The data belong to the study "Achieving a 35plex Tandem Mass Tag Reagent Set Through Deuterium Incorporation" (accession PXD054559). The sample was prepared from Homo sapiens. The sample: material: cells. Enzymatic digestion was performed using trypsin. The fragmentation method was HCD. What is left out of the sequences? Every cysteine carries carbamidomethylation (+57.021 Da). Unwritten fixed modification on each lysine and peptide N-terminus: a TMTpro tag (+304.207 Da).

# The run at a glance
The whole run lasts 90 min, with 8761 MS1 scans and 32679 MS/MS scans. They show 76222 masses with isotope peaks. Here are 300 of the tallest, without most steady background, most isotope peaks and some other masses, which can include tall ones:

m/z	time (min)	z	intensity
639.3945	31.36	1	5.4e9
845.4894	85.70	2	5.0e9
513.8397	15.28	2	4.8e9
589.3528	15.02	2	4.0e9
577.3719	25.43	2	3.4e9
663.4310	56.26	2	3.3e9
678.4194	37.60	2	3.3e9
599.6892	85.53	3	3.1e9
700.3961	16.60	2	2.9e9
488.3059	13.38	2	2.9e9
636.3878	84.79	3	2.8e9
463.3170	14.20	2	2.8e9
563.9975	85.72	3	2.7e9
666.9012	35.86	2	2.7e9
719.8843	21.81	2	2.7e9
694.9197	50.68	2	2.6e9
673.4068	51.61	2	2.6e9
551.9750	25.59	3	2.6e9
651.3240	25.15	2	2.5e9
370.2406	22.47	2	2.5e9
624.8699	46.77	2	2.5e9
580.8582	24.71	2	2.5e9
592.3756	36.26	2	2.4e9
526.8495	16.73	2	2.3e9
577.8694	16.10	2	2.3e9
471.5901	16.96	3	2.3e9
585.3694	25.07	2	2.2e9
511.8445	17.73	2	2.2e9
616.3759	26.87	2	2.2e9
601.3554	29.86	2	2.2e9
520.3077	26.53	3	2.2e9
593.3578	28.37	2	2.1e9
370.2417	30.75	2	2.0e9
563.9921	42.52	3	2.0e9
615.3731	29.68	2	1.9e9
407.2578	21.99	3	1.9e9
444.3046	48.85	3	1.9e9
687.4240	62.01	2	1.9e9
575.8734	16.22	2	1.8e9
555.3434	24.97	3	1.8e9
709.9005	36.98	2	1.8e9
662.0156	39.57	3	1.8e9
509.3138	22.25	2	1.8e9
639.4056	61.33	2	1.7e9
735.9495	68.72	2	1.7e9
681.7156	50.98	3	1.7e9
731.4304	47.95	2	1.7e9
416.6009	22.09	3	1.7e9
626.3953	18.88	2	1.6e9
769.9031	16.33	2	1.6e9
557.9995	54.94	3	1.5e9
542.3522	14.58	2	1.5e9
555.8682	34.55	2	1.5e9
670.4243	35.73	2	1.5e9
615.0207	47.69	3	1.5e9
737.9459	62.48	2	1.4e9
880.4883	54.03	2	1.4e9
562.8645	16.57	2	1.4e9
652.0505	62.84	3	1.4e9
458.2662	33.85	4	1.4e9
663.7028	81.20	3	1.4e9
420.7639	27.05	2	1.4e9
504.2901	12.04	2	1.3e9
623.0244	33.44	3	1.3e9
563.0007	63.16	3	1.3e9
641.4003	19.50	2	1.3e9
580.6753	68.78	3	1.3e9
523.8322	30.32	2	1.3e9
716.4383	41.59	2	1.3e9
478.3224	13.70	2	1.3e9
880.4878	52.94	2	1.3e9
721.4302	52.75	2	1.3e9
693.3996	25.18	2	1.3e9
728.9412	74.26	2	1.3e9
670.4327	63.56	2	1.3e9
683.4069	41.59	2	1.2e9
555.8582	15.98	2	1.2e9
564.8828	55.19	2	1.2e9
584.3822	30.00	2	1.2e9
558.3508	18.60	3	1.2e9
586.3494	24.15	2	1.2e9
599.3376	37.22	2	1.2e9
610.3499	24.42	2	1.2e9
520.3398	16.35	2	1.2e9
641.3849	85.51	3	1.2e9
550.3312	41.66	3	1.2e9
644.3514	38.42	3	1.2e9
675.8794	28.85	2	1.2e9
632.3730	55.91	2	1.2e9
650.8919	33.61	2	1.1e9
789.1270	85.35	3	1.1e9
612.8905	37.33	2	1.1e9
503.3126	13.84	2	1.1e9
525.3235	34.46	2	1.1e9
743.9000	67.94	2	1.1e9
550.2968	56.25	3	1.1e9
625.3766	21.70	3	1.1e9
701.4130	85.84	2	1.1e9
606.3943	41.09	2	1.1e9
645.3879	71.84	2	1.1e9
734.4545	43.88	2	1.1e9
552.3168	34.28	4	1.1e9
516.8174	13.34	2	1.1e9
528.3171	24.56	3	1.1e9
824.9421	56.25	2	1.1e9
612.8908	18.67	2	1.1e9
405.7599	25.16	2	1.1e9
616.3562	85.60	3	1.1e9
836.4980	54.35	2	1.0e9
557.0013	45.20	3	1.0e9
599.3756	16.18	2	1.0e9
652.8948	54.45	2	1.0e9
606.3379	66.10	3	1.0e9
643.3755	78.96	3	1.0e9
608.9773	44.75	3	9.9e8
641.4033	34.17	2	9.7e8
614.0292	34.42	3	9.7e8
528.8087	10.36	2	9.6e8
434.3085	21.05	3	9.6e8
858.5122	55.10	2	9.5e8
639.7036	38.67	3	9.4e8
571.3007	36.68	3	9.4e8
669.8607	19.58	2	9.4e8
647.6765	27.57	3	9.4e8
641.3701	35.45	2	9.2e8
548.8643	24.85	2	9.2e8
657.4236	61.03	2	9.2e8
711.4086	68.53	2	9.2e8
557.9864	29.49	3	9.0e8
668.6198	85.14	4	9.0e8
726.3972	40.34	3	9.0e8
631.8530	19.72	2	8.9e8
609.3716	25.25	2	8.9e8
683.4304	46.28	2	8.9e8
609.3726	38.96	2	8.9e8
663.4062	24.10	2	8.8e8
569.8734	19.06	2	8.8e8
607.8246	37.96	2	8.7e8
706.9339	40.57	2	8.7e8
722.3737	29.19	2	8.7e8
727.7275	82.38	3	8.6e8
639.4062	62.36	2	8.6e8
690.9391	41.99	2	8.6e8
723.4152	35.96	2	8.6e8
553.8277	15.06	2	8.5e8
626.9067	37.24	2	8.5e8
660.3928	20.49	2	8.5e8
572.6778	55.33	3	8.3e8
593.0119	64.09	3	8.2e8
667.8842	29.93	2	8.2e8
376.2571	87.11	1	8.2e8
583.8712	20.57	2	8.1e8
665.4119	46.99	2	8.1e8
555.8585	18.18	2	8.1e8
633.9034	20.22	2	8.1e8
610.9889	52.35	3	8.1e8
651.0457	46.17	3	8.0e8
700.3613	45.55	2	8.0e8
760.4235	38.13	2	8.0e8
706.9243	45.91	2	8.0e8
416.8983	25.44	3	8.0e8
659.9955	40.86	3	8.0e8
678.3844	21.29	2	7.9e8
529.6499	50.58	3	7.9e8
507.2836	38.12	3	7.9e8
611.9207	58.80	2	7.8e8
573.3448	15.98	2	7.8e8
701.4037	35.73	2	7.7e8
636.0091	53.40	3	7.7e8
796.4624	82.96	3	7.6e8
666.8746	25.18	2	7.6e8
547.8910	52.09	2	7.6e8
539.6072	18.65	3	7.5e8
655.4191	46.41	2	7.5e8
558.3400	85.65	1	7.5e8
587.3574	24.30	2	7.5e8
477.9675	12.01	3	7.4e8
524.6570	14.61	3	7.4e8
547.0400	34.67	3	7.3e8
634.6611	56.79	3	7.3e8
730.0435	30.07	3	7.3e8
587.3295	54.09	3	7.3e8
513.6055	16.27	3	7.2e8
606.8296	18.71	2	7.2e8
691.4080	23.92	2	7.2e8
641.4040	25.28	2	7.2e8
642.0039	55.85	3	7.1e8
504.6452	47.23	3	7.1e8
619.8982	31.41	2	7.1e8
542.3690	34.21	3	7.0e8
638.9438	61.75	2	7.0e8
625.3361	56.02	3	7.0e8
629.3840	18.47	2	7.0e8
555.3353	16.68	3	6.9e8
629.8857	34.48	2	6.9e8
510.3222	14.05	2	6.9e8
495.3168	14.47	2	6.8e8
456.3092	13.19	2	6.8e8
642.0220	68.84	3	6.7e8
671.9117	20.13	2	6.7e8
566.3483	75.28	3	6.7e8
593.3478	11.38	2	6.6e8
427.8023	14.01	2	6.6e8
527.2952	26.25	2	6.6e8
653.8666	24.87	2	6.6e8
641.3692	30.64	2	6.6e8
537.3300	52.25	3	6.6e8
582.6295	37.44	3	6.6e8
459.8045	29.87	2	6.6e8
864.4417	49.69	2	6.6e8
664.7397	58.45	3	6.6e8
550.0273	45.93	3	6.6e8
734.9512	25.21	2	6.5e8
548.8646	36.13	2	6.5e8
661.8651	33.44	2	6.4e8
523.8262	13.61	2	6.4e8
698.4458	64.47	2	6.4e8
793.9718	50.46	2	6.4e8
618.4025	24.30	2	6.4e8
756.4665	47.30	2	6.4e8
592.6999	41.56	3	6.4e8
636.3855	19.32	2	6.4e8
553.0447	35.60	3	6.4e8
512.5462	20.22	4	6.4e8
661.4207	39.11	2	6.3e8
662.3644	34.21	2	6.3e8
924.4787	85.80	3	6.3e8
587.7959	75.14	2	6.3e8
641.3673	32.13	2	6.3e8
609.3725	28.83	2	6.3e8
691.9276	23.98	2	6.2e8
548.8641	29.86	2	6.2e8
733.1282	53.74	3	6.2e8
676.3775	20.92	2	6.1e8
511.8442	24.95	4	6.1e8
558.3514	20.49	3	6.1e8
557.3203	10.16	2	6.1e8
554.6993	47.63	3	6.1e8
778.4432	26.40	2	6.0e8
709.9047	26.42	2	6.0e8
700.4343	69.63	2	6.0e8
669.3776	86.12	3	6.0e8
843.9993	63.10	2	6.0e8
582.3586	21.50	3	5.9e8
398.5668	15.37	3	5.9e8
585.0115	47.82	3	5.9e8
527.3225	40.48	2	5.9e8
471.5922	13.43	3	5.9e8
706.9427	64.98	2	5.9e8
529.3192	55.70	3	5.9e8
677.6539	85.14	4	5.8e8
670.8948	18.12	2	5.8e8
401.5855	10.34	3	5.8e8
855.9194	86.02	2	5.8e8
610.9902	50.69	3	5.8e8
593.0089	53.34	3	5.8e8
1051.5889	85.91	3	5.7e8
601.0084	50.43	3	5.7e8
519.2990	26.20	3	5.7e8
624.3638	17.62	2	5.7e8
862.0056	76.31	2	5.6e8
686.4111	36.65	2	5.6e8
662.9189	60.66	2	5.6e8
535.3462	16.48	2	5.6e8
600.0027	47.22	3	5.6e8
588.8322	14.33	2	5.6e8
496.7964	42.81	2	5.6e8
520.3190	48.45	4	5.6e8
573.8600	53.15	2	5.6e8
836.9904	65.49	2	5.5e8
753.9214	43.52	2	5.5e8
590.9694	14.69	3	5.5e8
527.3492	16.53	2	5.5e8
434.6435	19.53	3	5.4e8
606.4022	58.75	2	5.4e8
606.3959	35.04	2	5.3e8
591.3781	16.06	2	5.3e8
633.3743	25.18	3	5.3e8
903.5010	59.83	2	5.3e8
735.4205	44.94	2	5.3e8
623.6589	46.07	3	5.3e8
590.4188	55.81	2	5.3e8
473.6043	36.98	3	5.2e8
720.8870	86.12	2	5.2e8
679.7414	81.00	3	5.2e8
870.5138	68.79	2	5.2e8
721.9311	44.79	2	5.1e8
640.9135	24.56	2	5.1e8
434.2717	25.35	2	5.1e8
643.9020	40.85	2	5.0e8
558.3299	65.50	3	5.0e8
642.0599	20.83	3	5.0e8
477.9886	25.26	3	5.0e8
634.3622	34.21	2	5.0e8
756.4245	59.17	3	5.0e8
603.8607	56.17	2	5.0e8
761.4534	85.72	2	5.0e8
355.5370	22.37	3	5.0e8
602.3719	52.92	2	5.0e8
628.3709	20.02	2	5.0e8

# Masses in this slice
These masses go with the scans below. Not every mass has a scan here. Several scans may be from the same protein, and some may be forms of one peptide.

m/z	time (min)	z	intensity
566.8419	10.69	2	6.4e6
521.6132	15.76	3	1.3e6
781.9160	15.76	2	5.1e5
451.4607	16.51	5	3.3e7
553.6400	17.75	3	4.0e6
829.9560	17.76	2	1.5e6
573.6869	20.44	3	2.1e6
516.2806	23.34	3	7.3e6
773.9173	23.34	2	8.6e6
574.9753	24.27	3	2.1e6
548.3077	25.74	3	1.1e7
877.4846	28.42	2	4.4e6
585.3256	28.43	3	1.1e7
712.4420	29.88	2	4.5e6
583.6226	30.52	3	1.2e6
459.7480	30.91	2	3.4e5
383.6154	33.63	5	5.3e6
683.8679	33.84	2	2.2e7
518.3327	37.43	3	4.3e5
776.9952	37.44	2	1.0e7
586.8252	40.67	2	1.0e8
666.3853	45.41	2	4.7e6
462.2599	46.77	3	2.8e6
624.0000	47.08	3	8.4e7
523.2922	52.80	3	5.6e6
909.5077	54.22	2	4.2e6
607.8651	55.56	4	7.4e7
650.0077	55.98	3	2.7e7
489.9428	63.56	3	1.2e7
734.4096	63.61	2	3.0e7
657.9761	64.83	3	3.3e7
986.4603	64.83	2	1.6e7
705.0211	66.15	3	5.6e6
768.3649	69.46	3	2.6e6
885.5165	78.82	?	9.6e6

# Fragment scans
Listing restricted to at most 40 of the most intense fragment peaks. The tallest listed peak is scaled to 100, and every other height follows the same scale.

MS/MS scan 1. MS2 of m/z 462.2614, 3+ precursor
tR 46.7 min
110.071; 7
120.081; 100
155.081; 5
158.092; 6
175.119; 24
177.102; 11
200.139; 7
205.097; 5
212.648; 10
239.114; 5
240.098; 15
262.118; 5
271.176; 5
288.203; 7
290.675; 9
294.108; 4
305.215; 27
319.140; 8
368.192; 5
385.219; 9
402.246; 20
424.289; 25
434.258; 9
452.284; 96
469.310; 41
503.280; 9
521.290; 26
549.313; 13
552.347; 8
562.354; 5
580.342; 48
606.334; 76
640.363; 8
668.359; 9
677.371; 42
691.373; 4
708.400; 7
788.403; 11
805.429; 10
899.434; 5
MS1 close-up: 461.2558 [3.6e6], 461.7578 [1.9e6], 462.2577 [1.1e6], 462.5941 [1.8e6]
Peak annotations:
y1: 175.119
y2: 288.203
y3: 402.246
y4: 549.313
y5: 606.334
y6: 677.371
y7: 805.429
b1: 452.284
b2: 580.342
b3: 708.400
y1-NH3: 158.092
y2-NH3: 271.176
y3-NH3: 385.219
y7-NH3: 788.403
b3-NH3: 691.373
a1: 424.289
a2: 552.347
int GF-CO: 177.102
int GF: 205.097
int FN: 262.118
int GFN: 319.140
immonium F: 120.081
intact tag: 305.215
Leading candidate: FQQAGFNLR
Posterior probability: 99%
Source protein: Ubiquitin carboxyl-terminal hydrolase 16 (USP16, Q9Y5T5)

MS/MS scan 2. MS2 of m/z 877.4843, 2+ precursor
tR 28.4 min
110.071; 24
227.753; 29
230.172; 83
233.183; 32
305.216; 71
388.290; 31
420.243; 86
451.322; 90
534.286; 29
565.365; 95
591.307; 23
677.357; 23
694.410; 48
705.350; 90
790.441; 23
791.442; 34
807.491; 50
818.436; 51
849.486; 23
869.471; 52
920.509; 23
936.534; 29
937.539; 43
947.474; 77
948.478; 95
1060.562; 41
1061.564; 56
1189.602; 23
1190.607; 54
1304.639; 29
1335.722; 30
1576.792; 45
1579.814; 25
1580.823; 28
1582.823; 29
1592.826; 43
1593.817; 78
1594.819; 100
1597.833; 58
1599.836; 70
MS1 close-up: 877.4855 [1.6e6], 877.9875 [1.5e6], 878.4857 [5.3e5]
Peak annotations:
y1: 451.322
y2: 565.365
y3: 694.410
y4: 807.491
y5: 936.534
b1: 420.243
b2: 534.286
b3: 591.307
b4: 705.350
b5: 818.436
b6: 947.474
b7: 1060.562
b8: 1189.602
a4: 677.357
a5: 790.441
intact tag: 305.216
Leading candidate: DNGNIELENK
Posterior probability: 99%
Source protein: Ubiquitin carboxyl-terminal hydrolase 16 (USP16, Q9Y5T5)

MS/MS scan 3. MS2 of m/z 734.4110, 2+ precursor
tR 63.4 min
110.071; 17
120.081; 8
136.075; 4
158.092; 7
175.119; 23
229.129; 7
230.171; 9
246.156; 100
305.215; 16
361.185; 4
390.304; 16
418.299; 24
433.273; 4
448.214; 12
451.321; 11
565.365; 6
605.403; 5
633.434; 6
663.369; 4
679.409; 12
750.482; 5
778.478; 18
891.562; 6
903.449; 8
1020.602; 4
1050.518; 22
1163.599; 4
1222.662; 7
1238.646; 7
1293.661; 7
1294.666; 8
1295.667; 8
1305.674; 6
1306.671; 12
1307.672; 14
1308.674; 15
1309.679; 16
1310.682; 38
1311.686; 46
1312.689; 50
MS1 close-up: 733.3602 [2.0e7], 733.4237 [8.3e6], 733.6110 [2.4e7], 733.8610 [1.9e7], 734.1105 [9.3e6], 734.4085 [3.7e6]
Peak annotations:
y1: 175.119
y2: 246.156
y3: 361.185
y4: 448.214
y9: 903.449
y10: 1050.518
b1: 418.299
b2: 565.365
b4: 679.409
b5: 778.478
b6: 891.562
b7: 1020.602
b9: 1222.662
y1-NH3: 158.092
y2-NH3: 229.129
a1: 390.304
a5: 750.482
immonium F: 120.081
intact tag: 305.215
Leading candidate: IFGGVLESDAR
Posterior probability: 99%
Source protein: HCLS1-associated protein X-1 (HAX1, O00165)

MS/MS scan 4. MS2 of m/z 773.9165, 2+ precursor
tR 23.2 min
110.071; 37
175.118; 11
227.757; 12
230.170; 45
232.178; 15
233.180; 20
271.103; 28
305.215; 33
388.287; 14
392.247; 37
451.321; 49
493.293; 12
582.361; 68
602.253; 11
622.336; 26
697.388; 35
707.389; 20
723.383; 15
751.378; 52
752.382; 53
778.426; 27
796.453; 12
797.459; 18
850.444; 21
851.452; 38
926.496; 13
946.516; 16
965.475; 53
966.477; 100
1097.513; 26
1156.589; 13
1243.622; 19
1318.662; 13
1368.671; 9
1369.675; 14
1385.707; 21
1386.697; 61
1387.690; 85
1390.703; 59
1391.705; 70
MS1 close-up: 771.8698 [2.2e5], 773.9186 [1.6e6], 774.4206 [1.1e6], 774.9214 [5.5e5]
Peak annotations:
y1: 451.321
y2: 582.361
y3: 697.388
y4: 796.453
b1: 392.247
b2: 493.293
b3: 622.336
b4: 751.378
b5: 850.444
b6: 965.475
a4: 723.383
intact tag: 305.215
Leading candidate: STEEVDMK
Posterior probability: 99%
Source protein: Ubiquitin carboxyl-terminal hydrolase 16 (USP16, Q9Y5T5)

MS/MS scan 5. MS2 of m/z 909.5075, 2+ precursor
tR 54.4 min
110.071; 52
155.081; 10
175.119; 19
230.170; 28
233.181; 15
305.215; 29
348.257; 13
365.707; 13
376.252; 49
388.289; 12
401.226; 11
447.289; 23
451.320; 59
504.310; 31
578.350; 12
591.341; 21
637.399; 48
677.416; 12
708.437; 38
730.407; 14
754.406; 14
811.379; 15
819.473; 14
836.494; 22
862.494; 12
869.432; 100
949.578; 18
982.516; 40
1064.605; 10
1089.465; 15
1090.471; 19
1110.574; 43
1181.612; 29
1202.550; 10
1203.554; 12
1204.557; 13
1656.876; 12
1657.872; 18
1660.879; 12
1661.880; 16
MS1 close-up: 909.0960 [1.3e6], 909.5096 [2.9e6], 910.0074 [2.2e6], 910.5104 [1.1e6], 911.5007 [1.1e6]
Peak annotations:
y1: 451.320
y2: 637.399
y3: 708.437
y4: 836.494
y5: 949.578
y6: 1064.605
b1: 376.252
b2: 504.310
b3: 591.341
b4: 754.406
b5: 869.432
b6: 982.516
b7: 1110.574
b8: 1181.612
y4-NH3: 819.473
a1: 348.257
intact tag: 305.215
Leading candidate: AQSYDIQAWK
Posterior probability: 99%
Source protein: PH-interacting protein (PHIP, Q8WWQ0)

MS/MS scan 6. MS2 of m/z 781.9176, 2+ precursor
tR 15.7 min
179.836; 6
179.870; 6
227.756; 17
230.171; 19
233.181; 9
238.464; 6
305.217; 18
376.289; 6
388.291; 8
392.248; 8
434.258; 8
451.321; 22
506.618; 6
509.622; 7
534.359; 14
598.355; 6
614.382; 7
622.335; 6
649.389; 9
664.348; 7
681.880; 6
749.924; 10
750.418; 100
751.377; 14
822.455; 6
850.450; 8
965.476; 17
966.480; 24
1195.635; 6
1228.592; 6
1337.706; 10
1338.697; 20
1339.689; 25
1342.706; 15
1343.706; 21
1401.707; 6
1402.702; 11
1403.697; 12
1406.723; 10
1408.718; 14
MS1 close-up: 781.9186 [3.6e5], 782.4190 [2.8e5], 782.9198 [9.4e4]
Compared with scan 4, this peptide measures about 16.00 Da heavier. Shared peaks include that scan's b1, b3, b4, b5, b6 and y1. Moved by the same mass: that scan's y2 to 598.355.
Peak annotations:
y1: 451.321
y2: 598.355
b1: 392.248
b3: 622.335
b4: 751.377
b5: 850.450
b6: 965.476
y2-CH4SO: 534.359
y3-CH4SO: 649.389
a5: 822.455
intact tag: 305.217
Leading candidate: STEEVDM[+15.9949]K
Posterior probability: 99%
Source protein: Ubiquitin carboxyl-terminal hydrolase 16 (USP16, Q9Y5T5)

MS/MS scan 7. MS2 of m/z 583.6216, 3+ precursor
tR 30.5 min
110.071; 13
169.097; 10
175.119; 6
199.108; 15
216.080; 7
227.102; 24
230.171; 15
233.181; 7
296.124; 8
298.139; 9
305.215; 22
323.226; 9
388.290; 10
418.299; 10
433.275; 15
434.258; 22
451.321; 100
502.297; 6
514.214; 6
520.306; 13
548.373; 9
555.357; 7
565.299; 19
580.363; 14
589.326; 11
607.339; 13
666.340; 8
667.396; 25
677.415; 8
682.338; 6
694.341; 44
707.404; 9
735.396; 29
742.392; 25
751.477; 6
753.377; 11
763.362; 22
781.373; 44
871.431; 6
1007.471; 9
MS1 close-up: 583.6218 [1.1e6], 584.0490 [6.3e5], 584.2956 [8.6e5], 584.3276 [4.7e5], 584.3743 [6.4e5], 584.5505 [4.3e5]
Peak annotations:
y1: 451.321
y3: 742.392
y4: 871.431
b1: 434.258
b2: 565.299
b3: 694.341
b4: 781.373
b6: 1007.471
b4-H2O: 763.362
a3: 666.340
a4: 753.377
int PE-CO: 199.108
int PE: 227.102
intact tag: 305.215
Leading candidate: EMESPECMK
Posterior probability: 99%
Source protein: tRNA-splicing endonuclease subunit Sen2 (TSEN2, Q8NCE0)

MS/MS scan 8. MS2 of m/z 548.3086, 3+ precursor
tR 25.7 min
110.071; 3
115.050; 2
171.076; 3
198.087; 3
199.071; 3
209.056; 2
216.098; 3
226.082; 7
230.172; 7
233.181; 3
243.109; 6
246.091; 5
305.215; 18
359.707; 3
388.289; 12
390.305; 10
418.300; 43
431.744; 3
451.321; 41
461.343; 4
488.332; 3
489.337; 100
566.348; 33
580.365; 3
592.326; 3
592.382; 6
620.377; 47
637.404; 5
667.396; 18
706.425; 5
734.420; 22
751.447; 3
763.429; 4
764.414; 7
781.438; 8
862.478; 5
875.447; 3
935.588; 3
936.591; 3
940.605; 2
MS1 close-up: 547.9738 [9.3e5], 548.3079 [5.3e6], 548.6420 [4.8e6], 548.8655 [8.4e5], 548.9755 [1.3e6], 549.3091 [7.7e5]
Peak annotations:
y1: 451.321
y2: 566.348
y3: 667.396
y4: 781.438
b1: 418.300
b2: 489.337
b3: 620.377
b4: 734.420
b5: 862.478
y4-H2O: 763.429
y4-NH3: 764.414
a1: 390.305
a2: 461.343
a3: 592.382
a4: 706.425
int NT-H2O: 198.087
int NT: 216.098
int NQ: 243.109
int MN: 246.091
intact tag: 305.215
Leading candidate: LAMNQNTDK
Posterior probability: 99%
Source protein: Transcriptional regulator ATRX (ATRX, P46100)

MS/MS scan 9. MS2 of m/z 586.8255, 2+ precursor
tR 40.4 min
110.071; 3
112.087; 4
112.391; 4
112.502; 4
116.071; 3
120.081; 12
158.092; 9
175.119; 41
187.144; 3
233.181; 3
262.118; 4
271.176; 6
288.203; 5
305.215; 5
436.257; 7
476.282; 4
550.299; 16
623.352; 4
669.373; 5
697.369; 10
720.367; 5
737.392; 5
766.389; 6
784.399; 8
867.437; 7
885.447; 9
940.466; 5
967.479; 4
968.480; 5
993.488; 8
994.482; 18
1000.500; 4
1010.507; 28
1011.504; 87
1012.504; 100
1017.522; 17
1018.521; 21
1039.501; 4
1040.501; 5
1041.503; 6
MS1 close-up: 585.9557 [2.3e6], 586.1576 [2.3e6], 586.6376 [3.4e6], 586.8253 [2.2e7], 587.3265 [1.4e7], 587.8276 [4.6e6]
Peak annotations:
y1: 175.119
y2: 288.203
y4: 476.282
y5: 623.352
y6: 737.392
b1: 436.257
b2: 550.299
b3: 697.369
b4: 784.399
b5: 885.447
y1-NH3: 158.092
y2-NH3: 271.176
y6-NH3: 720.367
b4-H2O: 766.389
b5-H2O: 867.437
a3: 669.373
immonium R-NH3: 112.087
immonium F: 120.081
intact tag: 305.215
Leading candidate: MNFSTLR
Posterior probability: 99%
Source protein: Proteasome maturation protein (POMP, Q9Y244)

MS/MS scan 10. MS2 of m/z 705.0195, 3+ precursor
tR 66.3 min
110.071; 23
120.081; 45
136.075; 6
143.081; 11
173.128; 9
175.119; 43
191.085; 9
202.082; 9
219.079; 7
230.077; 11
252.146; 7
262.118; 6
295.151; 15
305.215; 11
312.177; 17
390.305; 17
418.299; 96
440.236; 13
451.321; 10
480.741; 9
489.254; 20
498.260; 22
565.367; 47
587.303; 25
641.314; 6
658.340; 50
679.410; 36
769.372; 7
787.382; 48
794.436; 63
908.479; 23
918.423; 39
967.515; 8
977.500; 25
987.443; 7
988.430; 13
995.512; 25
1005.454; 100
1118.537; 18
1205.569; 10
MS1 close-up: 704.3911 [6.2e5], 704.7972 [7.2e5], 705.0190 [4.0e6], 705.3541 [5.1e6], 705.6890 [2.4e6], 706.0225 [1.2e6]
Peak annotations:
y1: 175.119
y2: 312.177
y3: 440.236
y4: 587.303
y5: 658.340
y6: 787.382
y7: 918.423
y8: 1005.454
y9: 1118.537
y10: 1205.569
b1: 418.299
b2: 565.367
b3: 679.410
b4: 794.436
b5: 908.479
b6: 995.512
y2-NH3: 295.151
y5-NH3: 641.314
y6-H2O: 769.372
y8-H2O: 987.443
y8-NH3: 988.430
b6-H2O: 977.500
a1: 390.305
a6: 967.515
int SM-CO: 191.085
int NS: 202.082
int SM: 219.079
int ND: 230.077
int FN: 262.118
immonium H: 110.071
immonium F: 120.081
intact tag: 305.215
Leading candidate: IFNDNSLSMEAFQHR
Posterior probability: 99%
Source protein: Signal transducer and activator of transcription 6 (STAT6, P42226)

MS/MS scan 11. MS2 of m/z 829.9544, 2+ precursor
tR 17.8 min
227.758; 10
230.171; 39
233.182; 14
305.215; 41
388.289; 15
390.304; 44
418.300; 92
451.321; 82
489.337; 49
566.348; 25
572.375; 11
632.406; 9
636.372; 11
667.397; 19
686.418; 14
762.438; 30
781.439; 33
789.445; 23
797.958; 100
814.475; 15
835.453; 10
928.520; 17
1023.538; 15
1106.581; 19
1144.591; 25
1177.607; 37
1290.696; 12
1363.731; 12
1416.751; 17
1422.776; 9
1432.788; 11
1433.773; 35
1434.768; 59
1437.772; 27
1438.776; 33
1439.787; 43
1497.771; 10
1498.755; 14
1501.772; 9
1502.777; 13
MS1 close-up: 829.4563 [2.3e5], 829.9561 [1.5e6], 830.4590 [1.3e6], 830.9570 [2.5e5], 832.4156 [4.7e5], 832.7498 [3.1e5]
Relative to scan 8, the neutral mass is about 15.99 Da heavier. Recurring here: that scan's b1, b2, y1, y2, y3 and y4. Moved by the same mass: scan 8's b3 to 636.372.
Peak annotations:
y1: 451.321
y2: 566.348
y3: 667.397
y4: 781.439
y6: 1023.538
b1: 418.300
b2: 489.337
b3: 636.372
y7-CH4SO: 1106.581
b3-CH4SO: 572.375
b4-CH4SO: 686.418
b5-CH4SO: 814.475
b6-CH4SO: 928.520
b8-CH4SO: 1144.591
a1: 390.304
p-CH4SO 2+: 797.958
intact tag: 305.215
Leading candidate: LAM[+15.9949]NQNTDK
Posterior probability: 99%
Source protein: Transcriptional regulator ATRX (ATRX, P46100)

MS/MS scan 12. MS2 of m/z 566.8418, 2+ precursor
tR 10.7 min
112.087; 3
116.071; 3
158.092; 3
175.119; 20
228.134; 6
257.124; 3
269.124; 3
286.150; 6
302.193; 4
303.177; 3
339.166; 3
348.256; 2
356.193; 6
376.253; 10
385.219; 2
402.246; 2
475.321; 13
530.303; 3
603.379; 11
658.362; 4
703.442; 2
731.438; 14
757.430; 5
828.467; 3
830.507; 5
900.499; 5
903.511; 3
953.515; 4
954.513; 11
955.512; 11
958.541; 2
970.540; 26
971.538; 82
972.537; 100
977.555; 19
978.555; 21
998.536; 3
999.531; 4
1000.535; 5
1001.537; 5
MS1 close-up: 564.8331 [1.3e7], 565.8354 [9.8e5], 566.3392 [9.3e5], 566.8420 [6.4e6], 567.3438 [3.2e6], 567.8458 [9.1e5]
Peak annotations:
y1: 175.119
y2: 303.177
y3: 402.246
y4: 530.303
y5: 658.362
y6: 757.430
b1: 376.253
b2: 475.321
b3: 603.379
b4: 731.438
b5: 830.507
y1-NH3: 158.092
y2-NH3: 286.150
y3-NH3: 385.219
a1: 348.256
a4: 703.442
int VQQ: 356.193
immonium R-NH3: 112.087
Leading candidate: AVQQVQR
Posterior probability: 99%
Source protein: Proteasome maturation protein (POMP, Q9Y244)

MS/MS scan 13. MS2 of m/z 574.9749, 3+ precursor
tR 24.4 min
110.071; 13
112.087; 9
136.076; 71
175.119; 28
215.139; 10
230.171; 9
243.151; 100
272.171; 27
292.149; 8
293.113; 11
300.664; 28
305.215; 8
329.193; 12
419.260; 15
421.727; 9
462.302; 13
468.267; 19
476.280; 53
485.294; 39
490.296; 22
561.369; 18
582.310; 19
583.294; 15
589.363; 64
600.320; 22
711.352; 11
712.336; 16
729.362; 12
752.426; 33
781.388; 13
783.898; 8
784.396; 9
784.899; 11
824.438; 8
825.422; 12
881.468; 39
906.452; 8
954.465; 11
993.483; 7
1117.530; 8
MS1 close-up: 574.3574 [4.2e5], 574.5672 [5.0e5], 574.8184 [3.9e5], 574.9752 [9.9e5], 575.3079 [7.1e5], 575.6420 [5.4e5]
Peak annotations:
y1: 175.119
y2: 272.171
y4: 485.294
y4 2+: 243.151
y5: 600.320
y5 2+: 300.664
y6: 729.362
y7 2+: 421.727
b1: 419.260
b2: 476.280
b3: 589.363
b4: 752.426
b5: 881.468
y4-NH3: 468.267
y5-NH3: 583.294
y5-NH3 2+: 292.149
y6-H2O: 711.352
y6-NH3: 712.336
y7-H2O: 824.438
y7-NH3: 825.422
y8-NH3: 954.465
y9-NH3: 1117.530
a3: 561.369
int YE: 293.113
immonium R-NH3: 112.087
immonium Y: 136.076
intact tag: 305.215
Leading candidate: NGLYEIEN[+0.9840]GRPR
Posterior probability: 99%
Source protein: ADP-ribose pyrophosphatase, mitochondrial (NUDT9, Q9BW91)

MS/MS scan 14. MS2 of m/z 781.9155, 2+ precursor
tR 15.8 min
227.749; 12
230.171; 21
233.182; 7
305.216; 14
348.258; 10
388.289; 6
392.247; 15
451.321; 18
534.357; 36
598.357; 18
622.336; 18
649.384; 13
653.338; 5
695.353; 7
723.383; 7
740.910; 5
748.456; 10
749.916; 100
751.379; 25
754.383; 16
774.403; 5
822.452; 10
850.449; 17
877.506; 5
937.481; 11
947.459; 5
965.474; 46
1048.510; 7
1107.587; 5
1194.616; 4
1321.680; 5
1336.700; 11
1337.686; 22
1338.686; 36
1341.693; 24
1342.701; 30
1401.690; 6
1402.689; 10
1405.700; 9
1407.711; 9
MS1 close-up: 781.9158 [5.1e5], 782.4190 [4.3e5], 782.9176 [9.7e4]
Same precursor as scan 6 and at about the same time. Recurring here: that scan's b1, b3, b4, b5, b6, y1 and y2.
Peak annotations:
y1: 451.321
y2: 598.357
b1: 392.247
b3: 622.336
b4: 751.379
b5: 850.449
b6: 965.474
y2-CH4SO: 534.357
y3-CH4SO: 649.384
y4-CH4SO: 748.456
y7-CH4SO: 1107.587
b6-H2O: 947.459
b7-CH4SO: 1048.510
a4: 723.383
a5: 822.452
a6: 937.481
p-CH4SO 2+: 749.916
intact tag: 305.216
Leading candidate: STEEVDM[+15.9949]K
Posterior probability: 99%
Source protein: Ubiquitin carboxyl-terminal hydrolase 16 (USP16, Q9Y5T5)

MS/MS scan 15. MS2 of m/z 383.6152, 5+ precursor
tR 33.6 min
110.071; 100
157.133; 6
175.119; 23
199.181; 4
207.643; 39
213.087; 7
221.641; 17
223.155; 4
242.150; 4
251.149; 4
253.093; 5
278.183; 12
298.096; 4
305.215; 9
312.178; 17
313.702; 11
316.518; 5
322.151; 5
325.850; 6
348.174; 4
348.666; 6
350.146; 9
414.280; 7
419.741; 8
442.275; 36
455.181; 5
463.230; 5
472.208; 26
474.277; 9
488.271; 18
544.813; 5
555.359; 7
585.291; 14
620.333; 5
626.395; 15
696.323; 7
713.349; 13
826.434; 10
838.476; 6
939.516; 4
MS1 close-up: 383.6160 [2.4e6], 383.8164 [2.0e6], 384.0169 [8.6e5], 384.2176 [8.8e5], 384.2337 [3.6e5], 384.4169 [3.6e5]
Peak annotations:
y1: 175.119
y2: 312.178
y3: 472.208
y4: 585.291
y5: 713.349
y6: 826.434
y7: 939.516
b1: 442.275
b1 2+: 221.641
b2: 555.359
b2 2+: 278.183
b3: 626.395
b3 2+: 313.702
b5: 838.476
b5 2+: 419.741
b6 2+: 488.271
b6 3+: 325.850
b7 2+: 544.813
y3-NH3: 455.181
y5-NH3: 696.323
y5-NH3 2+: 348.666
a1: 414.280
int PD: 213.087
int HL-CO: 223.155
int LQ: 242.150
int HL: 251.149
int DH: 253.093
int CH: 298.096
int PDH: 350.146
int PDHL: 463.230
immonium H: 110.071
intact tag: 305.215
Leading candidate: HLAPDHLLQICHR
Posterior probability: 99%
Source protein: PH-interacting protein (PHIP, Q8WWQ0)

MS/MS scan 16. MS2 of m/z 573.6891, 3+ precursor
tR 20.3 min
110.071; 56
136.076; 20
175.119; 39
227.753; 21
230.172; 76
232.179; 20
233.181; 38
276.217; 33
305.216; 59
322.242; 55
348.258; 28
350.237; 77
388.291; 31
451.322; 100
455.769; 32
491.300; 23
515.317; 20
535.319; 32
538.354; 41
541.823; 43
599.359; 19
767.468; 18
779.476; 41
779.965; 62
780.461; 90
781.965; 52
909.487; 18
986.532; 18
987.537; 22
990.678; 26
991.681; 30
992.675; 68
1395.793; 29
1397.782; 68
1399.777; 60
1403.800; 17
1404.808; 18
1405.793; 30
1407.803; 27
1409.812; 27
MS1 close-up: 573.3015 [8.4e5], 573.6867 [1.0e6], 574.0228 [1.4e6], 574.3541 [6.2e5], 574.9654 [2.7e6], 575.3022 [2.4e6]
Peak annotations:
y1: 451.322
y2: 538.354
intact tag: 305.216
Leading candidate: TKDDISK
Posterior probability: 35%
Source protein: Sphingosine-1-phosphate lyase 1 (SGPL1, O95470), if the peptide is right

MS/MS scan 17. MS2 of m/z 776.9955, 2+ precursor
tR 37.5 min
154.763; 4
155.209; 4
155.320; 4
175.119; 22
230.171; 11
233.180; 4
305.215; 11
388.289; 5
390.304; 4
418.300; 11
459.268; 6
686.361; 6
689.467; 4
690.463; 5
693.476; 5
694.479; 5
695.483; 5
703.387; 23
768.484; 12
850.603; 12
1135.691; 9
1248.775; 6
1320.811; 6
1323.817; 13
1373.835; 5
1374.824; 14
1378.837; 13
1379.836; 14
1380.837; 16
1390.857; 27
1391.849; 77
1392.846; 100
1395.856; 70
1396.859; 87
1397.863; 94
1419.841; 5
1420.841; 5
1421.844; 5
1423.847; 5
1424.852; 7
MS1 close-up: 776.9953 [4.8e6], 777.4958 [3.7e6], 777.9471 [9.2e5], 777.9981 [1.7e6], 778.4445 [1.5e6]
Peak annotations:
y1: 175.119
y4: 459.268
y6: 703.387
y7: 1135.691
b1: 418.300
b2: 850.603
y6-NH3: 686.361
a1: 390.304
p-NH3 2+: 768.484
intact tag: 305.215
Leading candidate: LKPFGVQR
Posterior probability: 90%
Source protein: Glyoxylate reductase/hydroxypyruvate reductase (GRHPR, Q9UBQ7)

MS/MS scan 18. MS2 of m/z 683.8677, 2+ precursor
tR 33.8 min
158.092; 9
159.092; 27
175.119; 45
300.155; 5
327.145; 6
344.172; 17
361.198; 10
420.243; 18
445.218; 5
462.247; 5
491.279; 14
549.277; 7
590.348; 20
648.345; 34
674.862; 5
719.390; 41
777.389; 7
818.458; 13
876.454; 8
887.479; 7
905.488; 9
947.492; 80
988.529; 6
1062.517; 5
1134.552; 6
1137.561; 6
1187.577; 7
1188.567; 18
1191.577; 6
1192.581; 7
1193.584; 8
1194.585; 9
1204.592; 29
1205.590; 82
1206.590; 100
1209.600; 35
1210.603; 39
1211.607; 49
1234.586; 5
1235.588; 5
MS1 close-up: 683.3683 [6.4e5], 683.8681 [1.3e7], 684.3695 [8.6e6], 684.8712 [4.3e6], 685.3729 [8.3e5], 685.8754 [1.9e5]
Peak annotations:
y1: 175.119
y2: 361.198
y3: 462.247
y4: 549.277
y5: 648.345
y6: 777.389
y7: 876.454
y8: 947.492
b1: 420.243
b2: 491.279
b3: 590.348
b4: 719.390
b5: 818.458
b6: 905.488
y1-NH3: 158.092
y2-NH3: 344.172
y3-NH3: 445.218
b6-H2O: 887.479
b7-H2O: 988.529
p-H2O 2+: 674.862
int AVE: 300.155
immonium W: 159.092
Leading candidate: DAVEVSTWR
Posterior probability: 99%
Source protein: Integrator complex subunit 9 (INTS9, Q9NV88)

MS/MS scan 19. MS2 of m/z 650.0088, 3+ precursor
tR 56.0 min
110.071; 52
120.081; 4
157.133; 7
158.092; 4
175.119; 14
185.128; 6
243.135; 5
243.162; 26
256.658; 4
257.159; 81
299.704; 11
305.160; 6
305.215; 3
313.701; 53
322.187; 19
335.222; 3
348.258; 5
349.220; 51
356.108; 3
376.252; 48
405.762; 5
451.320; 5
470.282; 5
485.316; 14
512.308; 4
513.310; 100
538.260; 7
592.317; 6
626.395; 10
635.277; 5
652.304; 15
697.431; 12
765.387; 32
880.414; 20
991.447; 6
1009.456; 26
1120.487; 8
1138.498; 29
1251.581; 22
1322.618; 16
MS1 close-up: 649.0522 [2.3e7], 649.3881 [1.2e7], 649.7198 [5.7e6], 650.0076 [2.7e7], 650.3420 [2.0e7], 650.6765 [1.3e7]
Peak annotations:
y1: 175.119
y2: 322.187
y4: 538.260
y5: 652.304
y6: 765.387
y7: 880.414
y8: 1009.456
y9: 1138.498
y10: 1251.581
y11: 1322.618
b1: 376.252
b2: 513.310
b2 2+: 257.159
b3: 626.395
b3 2+: 313.701
b4: 697.431
b4 2+: 349.220
b5 2+: 405.762
b6 2+: 470.282
b8 2+: 592.317
y1-NH3: 158.092
y2-NH3: 305.160
y5-NH3: 635.277
y8-H2O: 991.447
y9-H2O: 1120.487
a1: 348.258
a2: 485.316
int LA-CO: 157.133
int LA: 185.128
int LE: 243.135
immonium H: 110.071
immonium F: 120.081
intact tag: 305.215
Leading candidate: AHLALEEDLNSEFR
Posterior probability: 99%
Source protein: Transcriptional regulator ATRX (ATRX, P46100)

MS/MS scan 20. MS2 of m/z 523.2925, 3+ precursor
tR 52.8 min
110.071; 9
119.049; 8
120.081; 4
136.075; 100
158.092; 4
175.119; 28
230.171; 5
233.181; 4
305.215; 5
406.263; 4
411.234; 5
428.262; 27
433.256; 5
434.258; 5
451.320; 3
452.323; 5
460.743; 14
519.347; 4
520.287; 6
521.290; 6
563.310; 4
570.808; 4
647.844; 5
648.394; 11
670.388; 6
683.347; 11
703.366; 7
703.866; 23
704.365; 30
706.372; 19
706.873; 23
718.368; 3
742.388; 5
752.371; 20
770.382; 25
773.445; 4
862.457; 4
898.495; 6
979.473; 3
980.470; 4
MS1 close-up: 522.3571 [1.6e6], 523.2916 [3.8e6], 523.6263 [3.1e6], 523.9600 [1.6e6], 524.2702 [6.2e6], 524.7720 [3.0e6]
Peak annotations:
y1: 175.119
y4: 428.262
y6: 670.388
y8 2+: 460.743
b1: 406.263
b2: 519.347
b3: 648.394
b5: 898.495
y1-NH3: 158.092
y4-NH3: 411.234
intact tag: 305.215
Leading candidate: TLEVEIEPGVR plus a sodium ion in place of a proton (+21.982 Da), site not determined
Posterior probability: 90%
Source protein: DnaJ homolog subfamily B member 11 (DNAJB11, Q9UBS4)

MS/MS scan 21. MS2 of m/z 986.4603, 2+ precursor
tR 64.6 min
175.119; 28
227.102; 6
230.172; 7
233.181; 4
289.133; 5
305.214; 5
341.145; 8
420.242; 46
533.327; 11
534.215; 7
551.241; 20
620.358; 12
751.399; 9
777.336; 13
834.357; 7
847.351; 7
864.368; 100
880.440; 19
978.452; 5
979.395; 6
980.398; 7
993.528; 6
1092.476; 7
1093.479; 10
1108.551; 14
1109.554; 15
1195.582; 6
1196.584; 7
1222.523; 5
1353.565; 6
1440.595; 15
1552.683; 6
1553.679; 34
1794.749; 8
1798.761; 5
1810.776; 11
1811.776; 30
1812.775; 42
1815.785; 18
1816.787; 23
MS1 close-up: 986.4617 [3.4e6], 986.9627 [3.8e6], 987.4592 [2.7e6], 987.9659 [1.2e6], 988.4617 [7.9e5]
Peak annotations:
y1: 175.119
y4: 551.241
y6: 777.336
y7: 864.368
y8: 979.395
y9: 1092.476
y13: 1552.683
b1: 420.242
b2: 533.327
b3: 620.358
b4: 751.399
b5: 880.440
b6: 993.528
b7: 1108.551
b8: 1195.582
y2-NH3: 289.133
y4-NH3: 534.215
y7-NH3: 847.351
int PE: 227.102
int PEN: 341.145
intact tag: 305.214
y8 iso1: 980.398
b7 iso1: 1109.554
b8 iso1: 1196.584
Leading candidate: DISMEIDSPENMMR
Posterior probability: 99%
Source protein: Coiled-coil domain-containing protein 6 (CCDC6, Q16204)

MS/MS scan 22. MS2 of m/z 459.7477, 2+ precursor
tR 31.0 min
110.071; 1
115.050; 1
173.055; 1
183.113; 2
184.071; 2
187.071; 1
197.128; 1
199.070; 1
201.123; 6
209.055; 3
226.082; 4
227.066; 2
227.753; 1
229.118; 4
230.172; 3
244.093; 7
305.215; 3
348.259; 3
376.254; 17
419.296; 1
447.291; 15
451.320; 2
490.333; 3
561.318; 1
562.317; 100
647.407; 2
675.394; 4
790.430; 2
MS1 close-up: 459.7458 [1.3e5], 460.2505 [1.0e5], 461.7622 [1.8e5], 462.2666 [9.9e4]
Peak annotations: nothing assigned
Leading candidate: unassigned

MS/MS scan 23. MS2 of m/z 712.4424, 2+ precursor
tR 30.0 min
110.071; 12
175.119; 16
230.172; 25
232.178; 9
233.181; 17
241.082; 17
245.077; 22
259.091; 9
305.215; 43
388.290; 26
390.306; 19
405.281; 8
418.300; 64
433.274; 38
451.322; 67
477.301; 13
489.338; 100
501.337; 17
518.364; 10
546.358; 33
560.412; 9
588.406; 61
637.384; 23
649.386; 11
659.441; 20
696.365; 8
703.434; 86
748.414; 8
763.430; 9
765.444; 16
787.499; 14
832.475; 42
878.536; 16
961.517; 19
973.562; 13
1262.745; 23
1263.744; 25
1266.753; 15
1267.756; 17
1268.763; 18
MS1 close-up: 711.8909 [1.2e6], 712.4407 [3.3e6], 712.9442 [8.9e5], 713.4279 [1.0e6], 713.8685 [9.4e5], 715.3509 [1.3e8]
Peak annotations:
y1: 451.322
y3: 637.384
y4: 765.444
y5: 878.536
b1: 433.274
b2: 546.358
b3: 659.441
b4: 787.499
b6: 973.562
y4-NH3: 748.414
a1: 405.281
a2: 518.364
p-H2O 2+: 703.434
intact tag: 305.215
Leading candidate: QILQGEK
Posterior probability: 95%
Source protein: Signal transducer and activator of transcription 6 (STAT6, P42226)

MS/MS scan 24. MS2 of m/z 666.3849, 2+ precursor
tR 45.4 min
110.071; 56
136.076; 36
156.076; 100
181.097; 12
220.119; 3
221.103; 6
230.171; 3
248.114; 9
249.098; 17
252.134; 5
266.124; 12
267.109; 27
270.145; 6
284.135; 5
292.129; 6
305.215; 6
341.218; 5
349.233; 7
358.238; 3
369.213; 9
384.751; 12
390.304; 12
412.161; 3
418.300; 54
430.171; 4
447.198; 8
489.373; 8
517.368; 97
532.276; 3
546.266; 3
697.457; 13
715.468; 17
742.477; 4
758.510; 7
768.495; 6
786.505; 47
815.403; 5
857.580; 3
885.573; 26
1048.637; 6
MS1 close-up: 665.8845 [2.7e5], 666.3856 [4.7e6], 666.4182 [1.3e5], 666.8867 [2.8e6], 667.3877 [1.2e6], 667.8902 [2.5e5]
Peak annotations:
y1: 156.076
y2: 284.135
y3: 447.198
y4: 546.266
y7: 815.403
b1: 418.300
b2: 517.368
b4: 715.468
b5: 786.505
b6: 885.573
b7: 1048.637
y2-H2O: 266.124
y2-NH3: 267.109
y3-NH3: 430.171
b4-H2O: 697.457
b5-H2O: 768.495
a1: 390.304
a2: 489.373
a5: 758.510
a6: 857.580
int PTA-H2O: 252.134
int PTA: 270.145
int YQ: 292.129
int VPTA: 369.213
int PTAVY: 532.276
immonium H: 110.071
immonium Y: 136.076
intact tag: 305.215
Leading candidate: LVPTAVYQH
Posterior probability: 99%
Source protein: PH-interacting protein (PHIP, Q8WWQ0)

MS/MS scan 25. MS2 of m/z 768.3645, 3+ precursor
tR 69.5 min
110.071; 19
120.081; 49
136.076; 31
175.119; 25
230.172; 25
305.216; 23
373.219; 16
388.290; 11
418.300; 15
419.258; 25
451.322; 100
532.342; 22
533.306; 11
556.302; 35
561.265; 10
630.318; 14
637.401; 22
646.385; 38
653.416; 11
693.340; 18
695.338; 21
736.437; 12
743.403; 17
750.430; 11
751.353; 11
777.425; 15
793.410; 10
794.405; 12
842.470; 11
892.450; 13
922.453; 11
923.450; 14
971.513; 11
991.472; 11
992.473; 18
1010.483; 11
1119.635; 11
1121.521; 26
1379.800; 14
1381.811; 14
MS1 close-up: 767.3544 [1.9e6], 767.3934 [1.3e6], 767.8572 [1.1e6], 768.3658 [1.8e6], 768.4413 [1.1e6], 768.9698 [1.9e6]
Peak annotations:
y1: 175.119
y3: 373.219
b1: 419.258
b2: 532.342
b3: 646.385
b4: 777.425
b5: 892.450
b7: 1121.521
y6-H3PO4: 630.318
y7-H3PO4: 743.403
y8-H3PO4: 842.470
y9-H3PO4: 971.513
intact tag: 305.216
Leading candidate: NINMDNDLEVLTSS[+79.9663]PTR
Posterior probability: 75%
Alternative assignments: NINMDNDLEVLTS[+79.9663]SPTR (prob. 20%); NINMDNDLEVLT[+79.9663]SSPTR (prob. 5%)
Localization is not certain.
Source protein: Ubiquitin carboxyl-terminal hydrolase 16 (USP16, Q9Y5T5)

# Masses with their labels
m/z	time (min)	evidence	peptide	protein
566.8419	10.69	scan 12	AVQQVQR	POMP
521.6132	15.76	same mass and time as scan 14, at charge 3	STEEVDM[+15.9949]K	USP16
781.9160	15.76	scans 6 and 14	STEEVDM[+15.9949]K	USP16
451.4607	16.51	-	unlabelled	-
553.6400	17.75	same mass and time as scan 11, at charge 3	LAM[+15.9949]NQNTDK	ATRX
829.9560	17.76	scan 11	LAM[+15.9949]NQNTDK	ATRX
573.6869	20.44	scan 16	TKDDISK (only a guess)	SGPL1, if the peptide is right
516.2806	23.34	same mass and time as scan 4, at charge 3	STEEVDMK	USP16
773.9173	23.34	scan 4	STEEVDMK	USP16
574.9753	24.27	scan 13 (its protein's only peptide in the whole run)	NGLYEIEN[+0.9840]GRPR	NUDT9 (rests on one peptide)
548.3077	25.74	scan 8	LAMNQNTDK	ATRX
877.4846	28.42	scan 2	DNGNIELENK	USP16
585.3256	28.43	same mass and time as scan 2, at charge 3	DNGNIELENK	USP16
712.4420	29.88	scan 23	QILQGEK	STAT6
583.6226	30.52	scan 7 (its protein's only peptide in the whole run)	EMESPECMK	TSEN2 (rests on one peptide)
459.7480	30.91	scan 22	unlabelled	-
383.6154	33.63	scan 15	HLAPDHLLQICHR	PHIP
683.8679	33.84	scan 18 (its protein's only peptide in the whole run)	DAVEVSTWR	INTS9 (rests on one peptide)
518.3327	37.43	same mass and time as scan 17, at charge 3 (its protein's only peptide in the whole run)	LKPFGVQR	GRHPR (rests on one peptide)
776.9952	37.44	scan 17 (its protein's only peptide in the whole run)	LKPFGVQR	GRHPR (rests on one peptide)
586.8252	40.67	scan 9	MNFSTLR	POMP
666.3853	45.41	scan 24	LVPTAVYQH	PHIP
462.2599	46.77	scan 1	FQQAGFNLR	USP16
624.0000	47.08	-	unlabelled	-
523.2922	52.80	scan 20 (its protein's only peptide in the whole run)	TLEVEIEPGVR with a sodium ion in place of a proton (+21.982 Da); the site is not settled	DNAJB11 (rests on one peptide)
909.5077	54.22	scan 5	AQSYDIQAWK	PHIP
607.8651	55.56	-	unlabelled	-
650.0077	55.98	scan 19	AHLALEEDLNSEFR	ATRX
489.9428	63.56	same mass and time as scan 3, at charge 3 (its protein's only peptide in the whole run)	IFGGVLESDAR	HAX1 (rests on one peptide)
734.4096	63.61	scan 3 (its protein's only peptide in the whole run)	IFGGVLESDAR	HAX1 (rests on one peptide)
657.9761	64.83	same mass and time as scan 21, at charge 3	DISMEIDSPENMMR	CCDC6
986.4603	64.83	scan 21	DISMEIDSPENMMR	CCDC6
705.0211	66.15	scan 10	IFNDNSLSMEAFQHR	STAT6
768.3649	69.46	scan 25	NINMDNDLEVLTSS[+79.9663]PTR (site uncertain)	USP16
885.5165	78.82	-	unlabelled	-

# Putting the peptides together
- Scans 1, 2, 4, 6, 14 and 25: 4 peptides of Ubiquitin carboxyl-terminal hydrolase 16 (USP16, Q9Y5T5). These scans cover residues 153-162, 531-555 and 700-708 of its 823 residues.
- Scans 5, 15 and 24: 3 peptides of PH-interacting protein (PHIP, Q8WWQ0). These scans cover residues 69-81, 164-172 and 1313-1322 of its 1821 residues.
- Scans 8, 11 and 19: 2 peptides of Transcriptional regulator ATRX (ATRX, P46100). These scans cover residues 38-46 and 405-418 of its 2492 residues.
- Scans 9 and 12: 2 peptides of Proteasome maturation protein (POMP, Q9Y244). These scans cover residues 62-68 and 85-91 of its 141 residues.
- Scans 10 and 23: 2 peptides of Signal transducer and activator of transcription 6 (STAT6, P42226). These scans cover residues 101-107 and 481-495 of its 847 residues.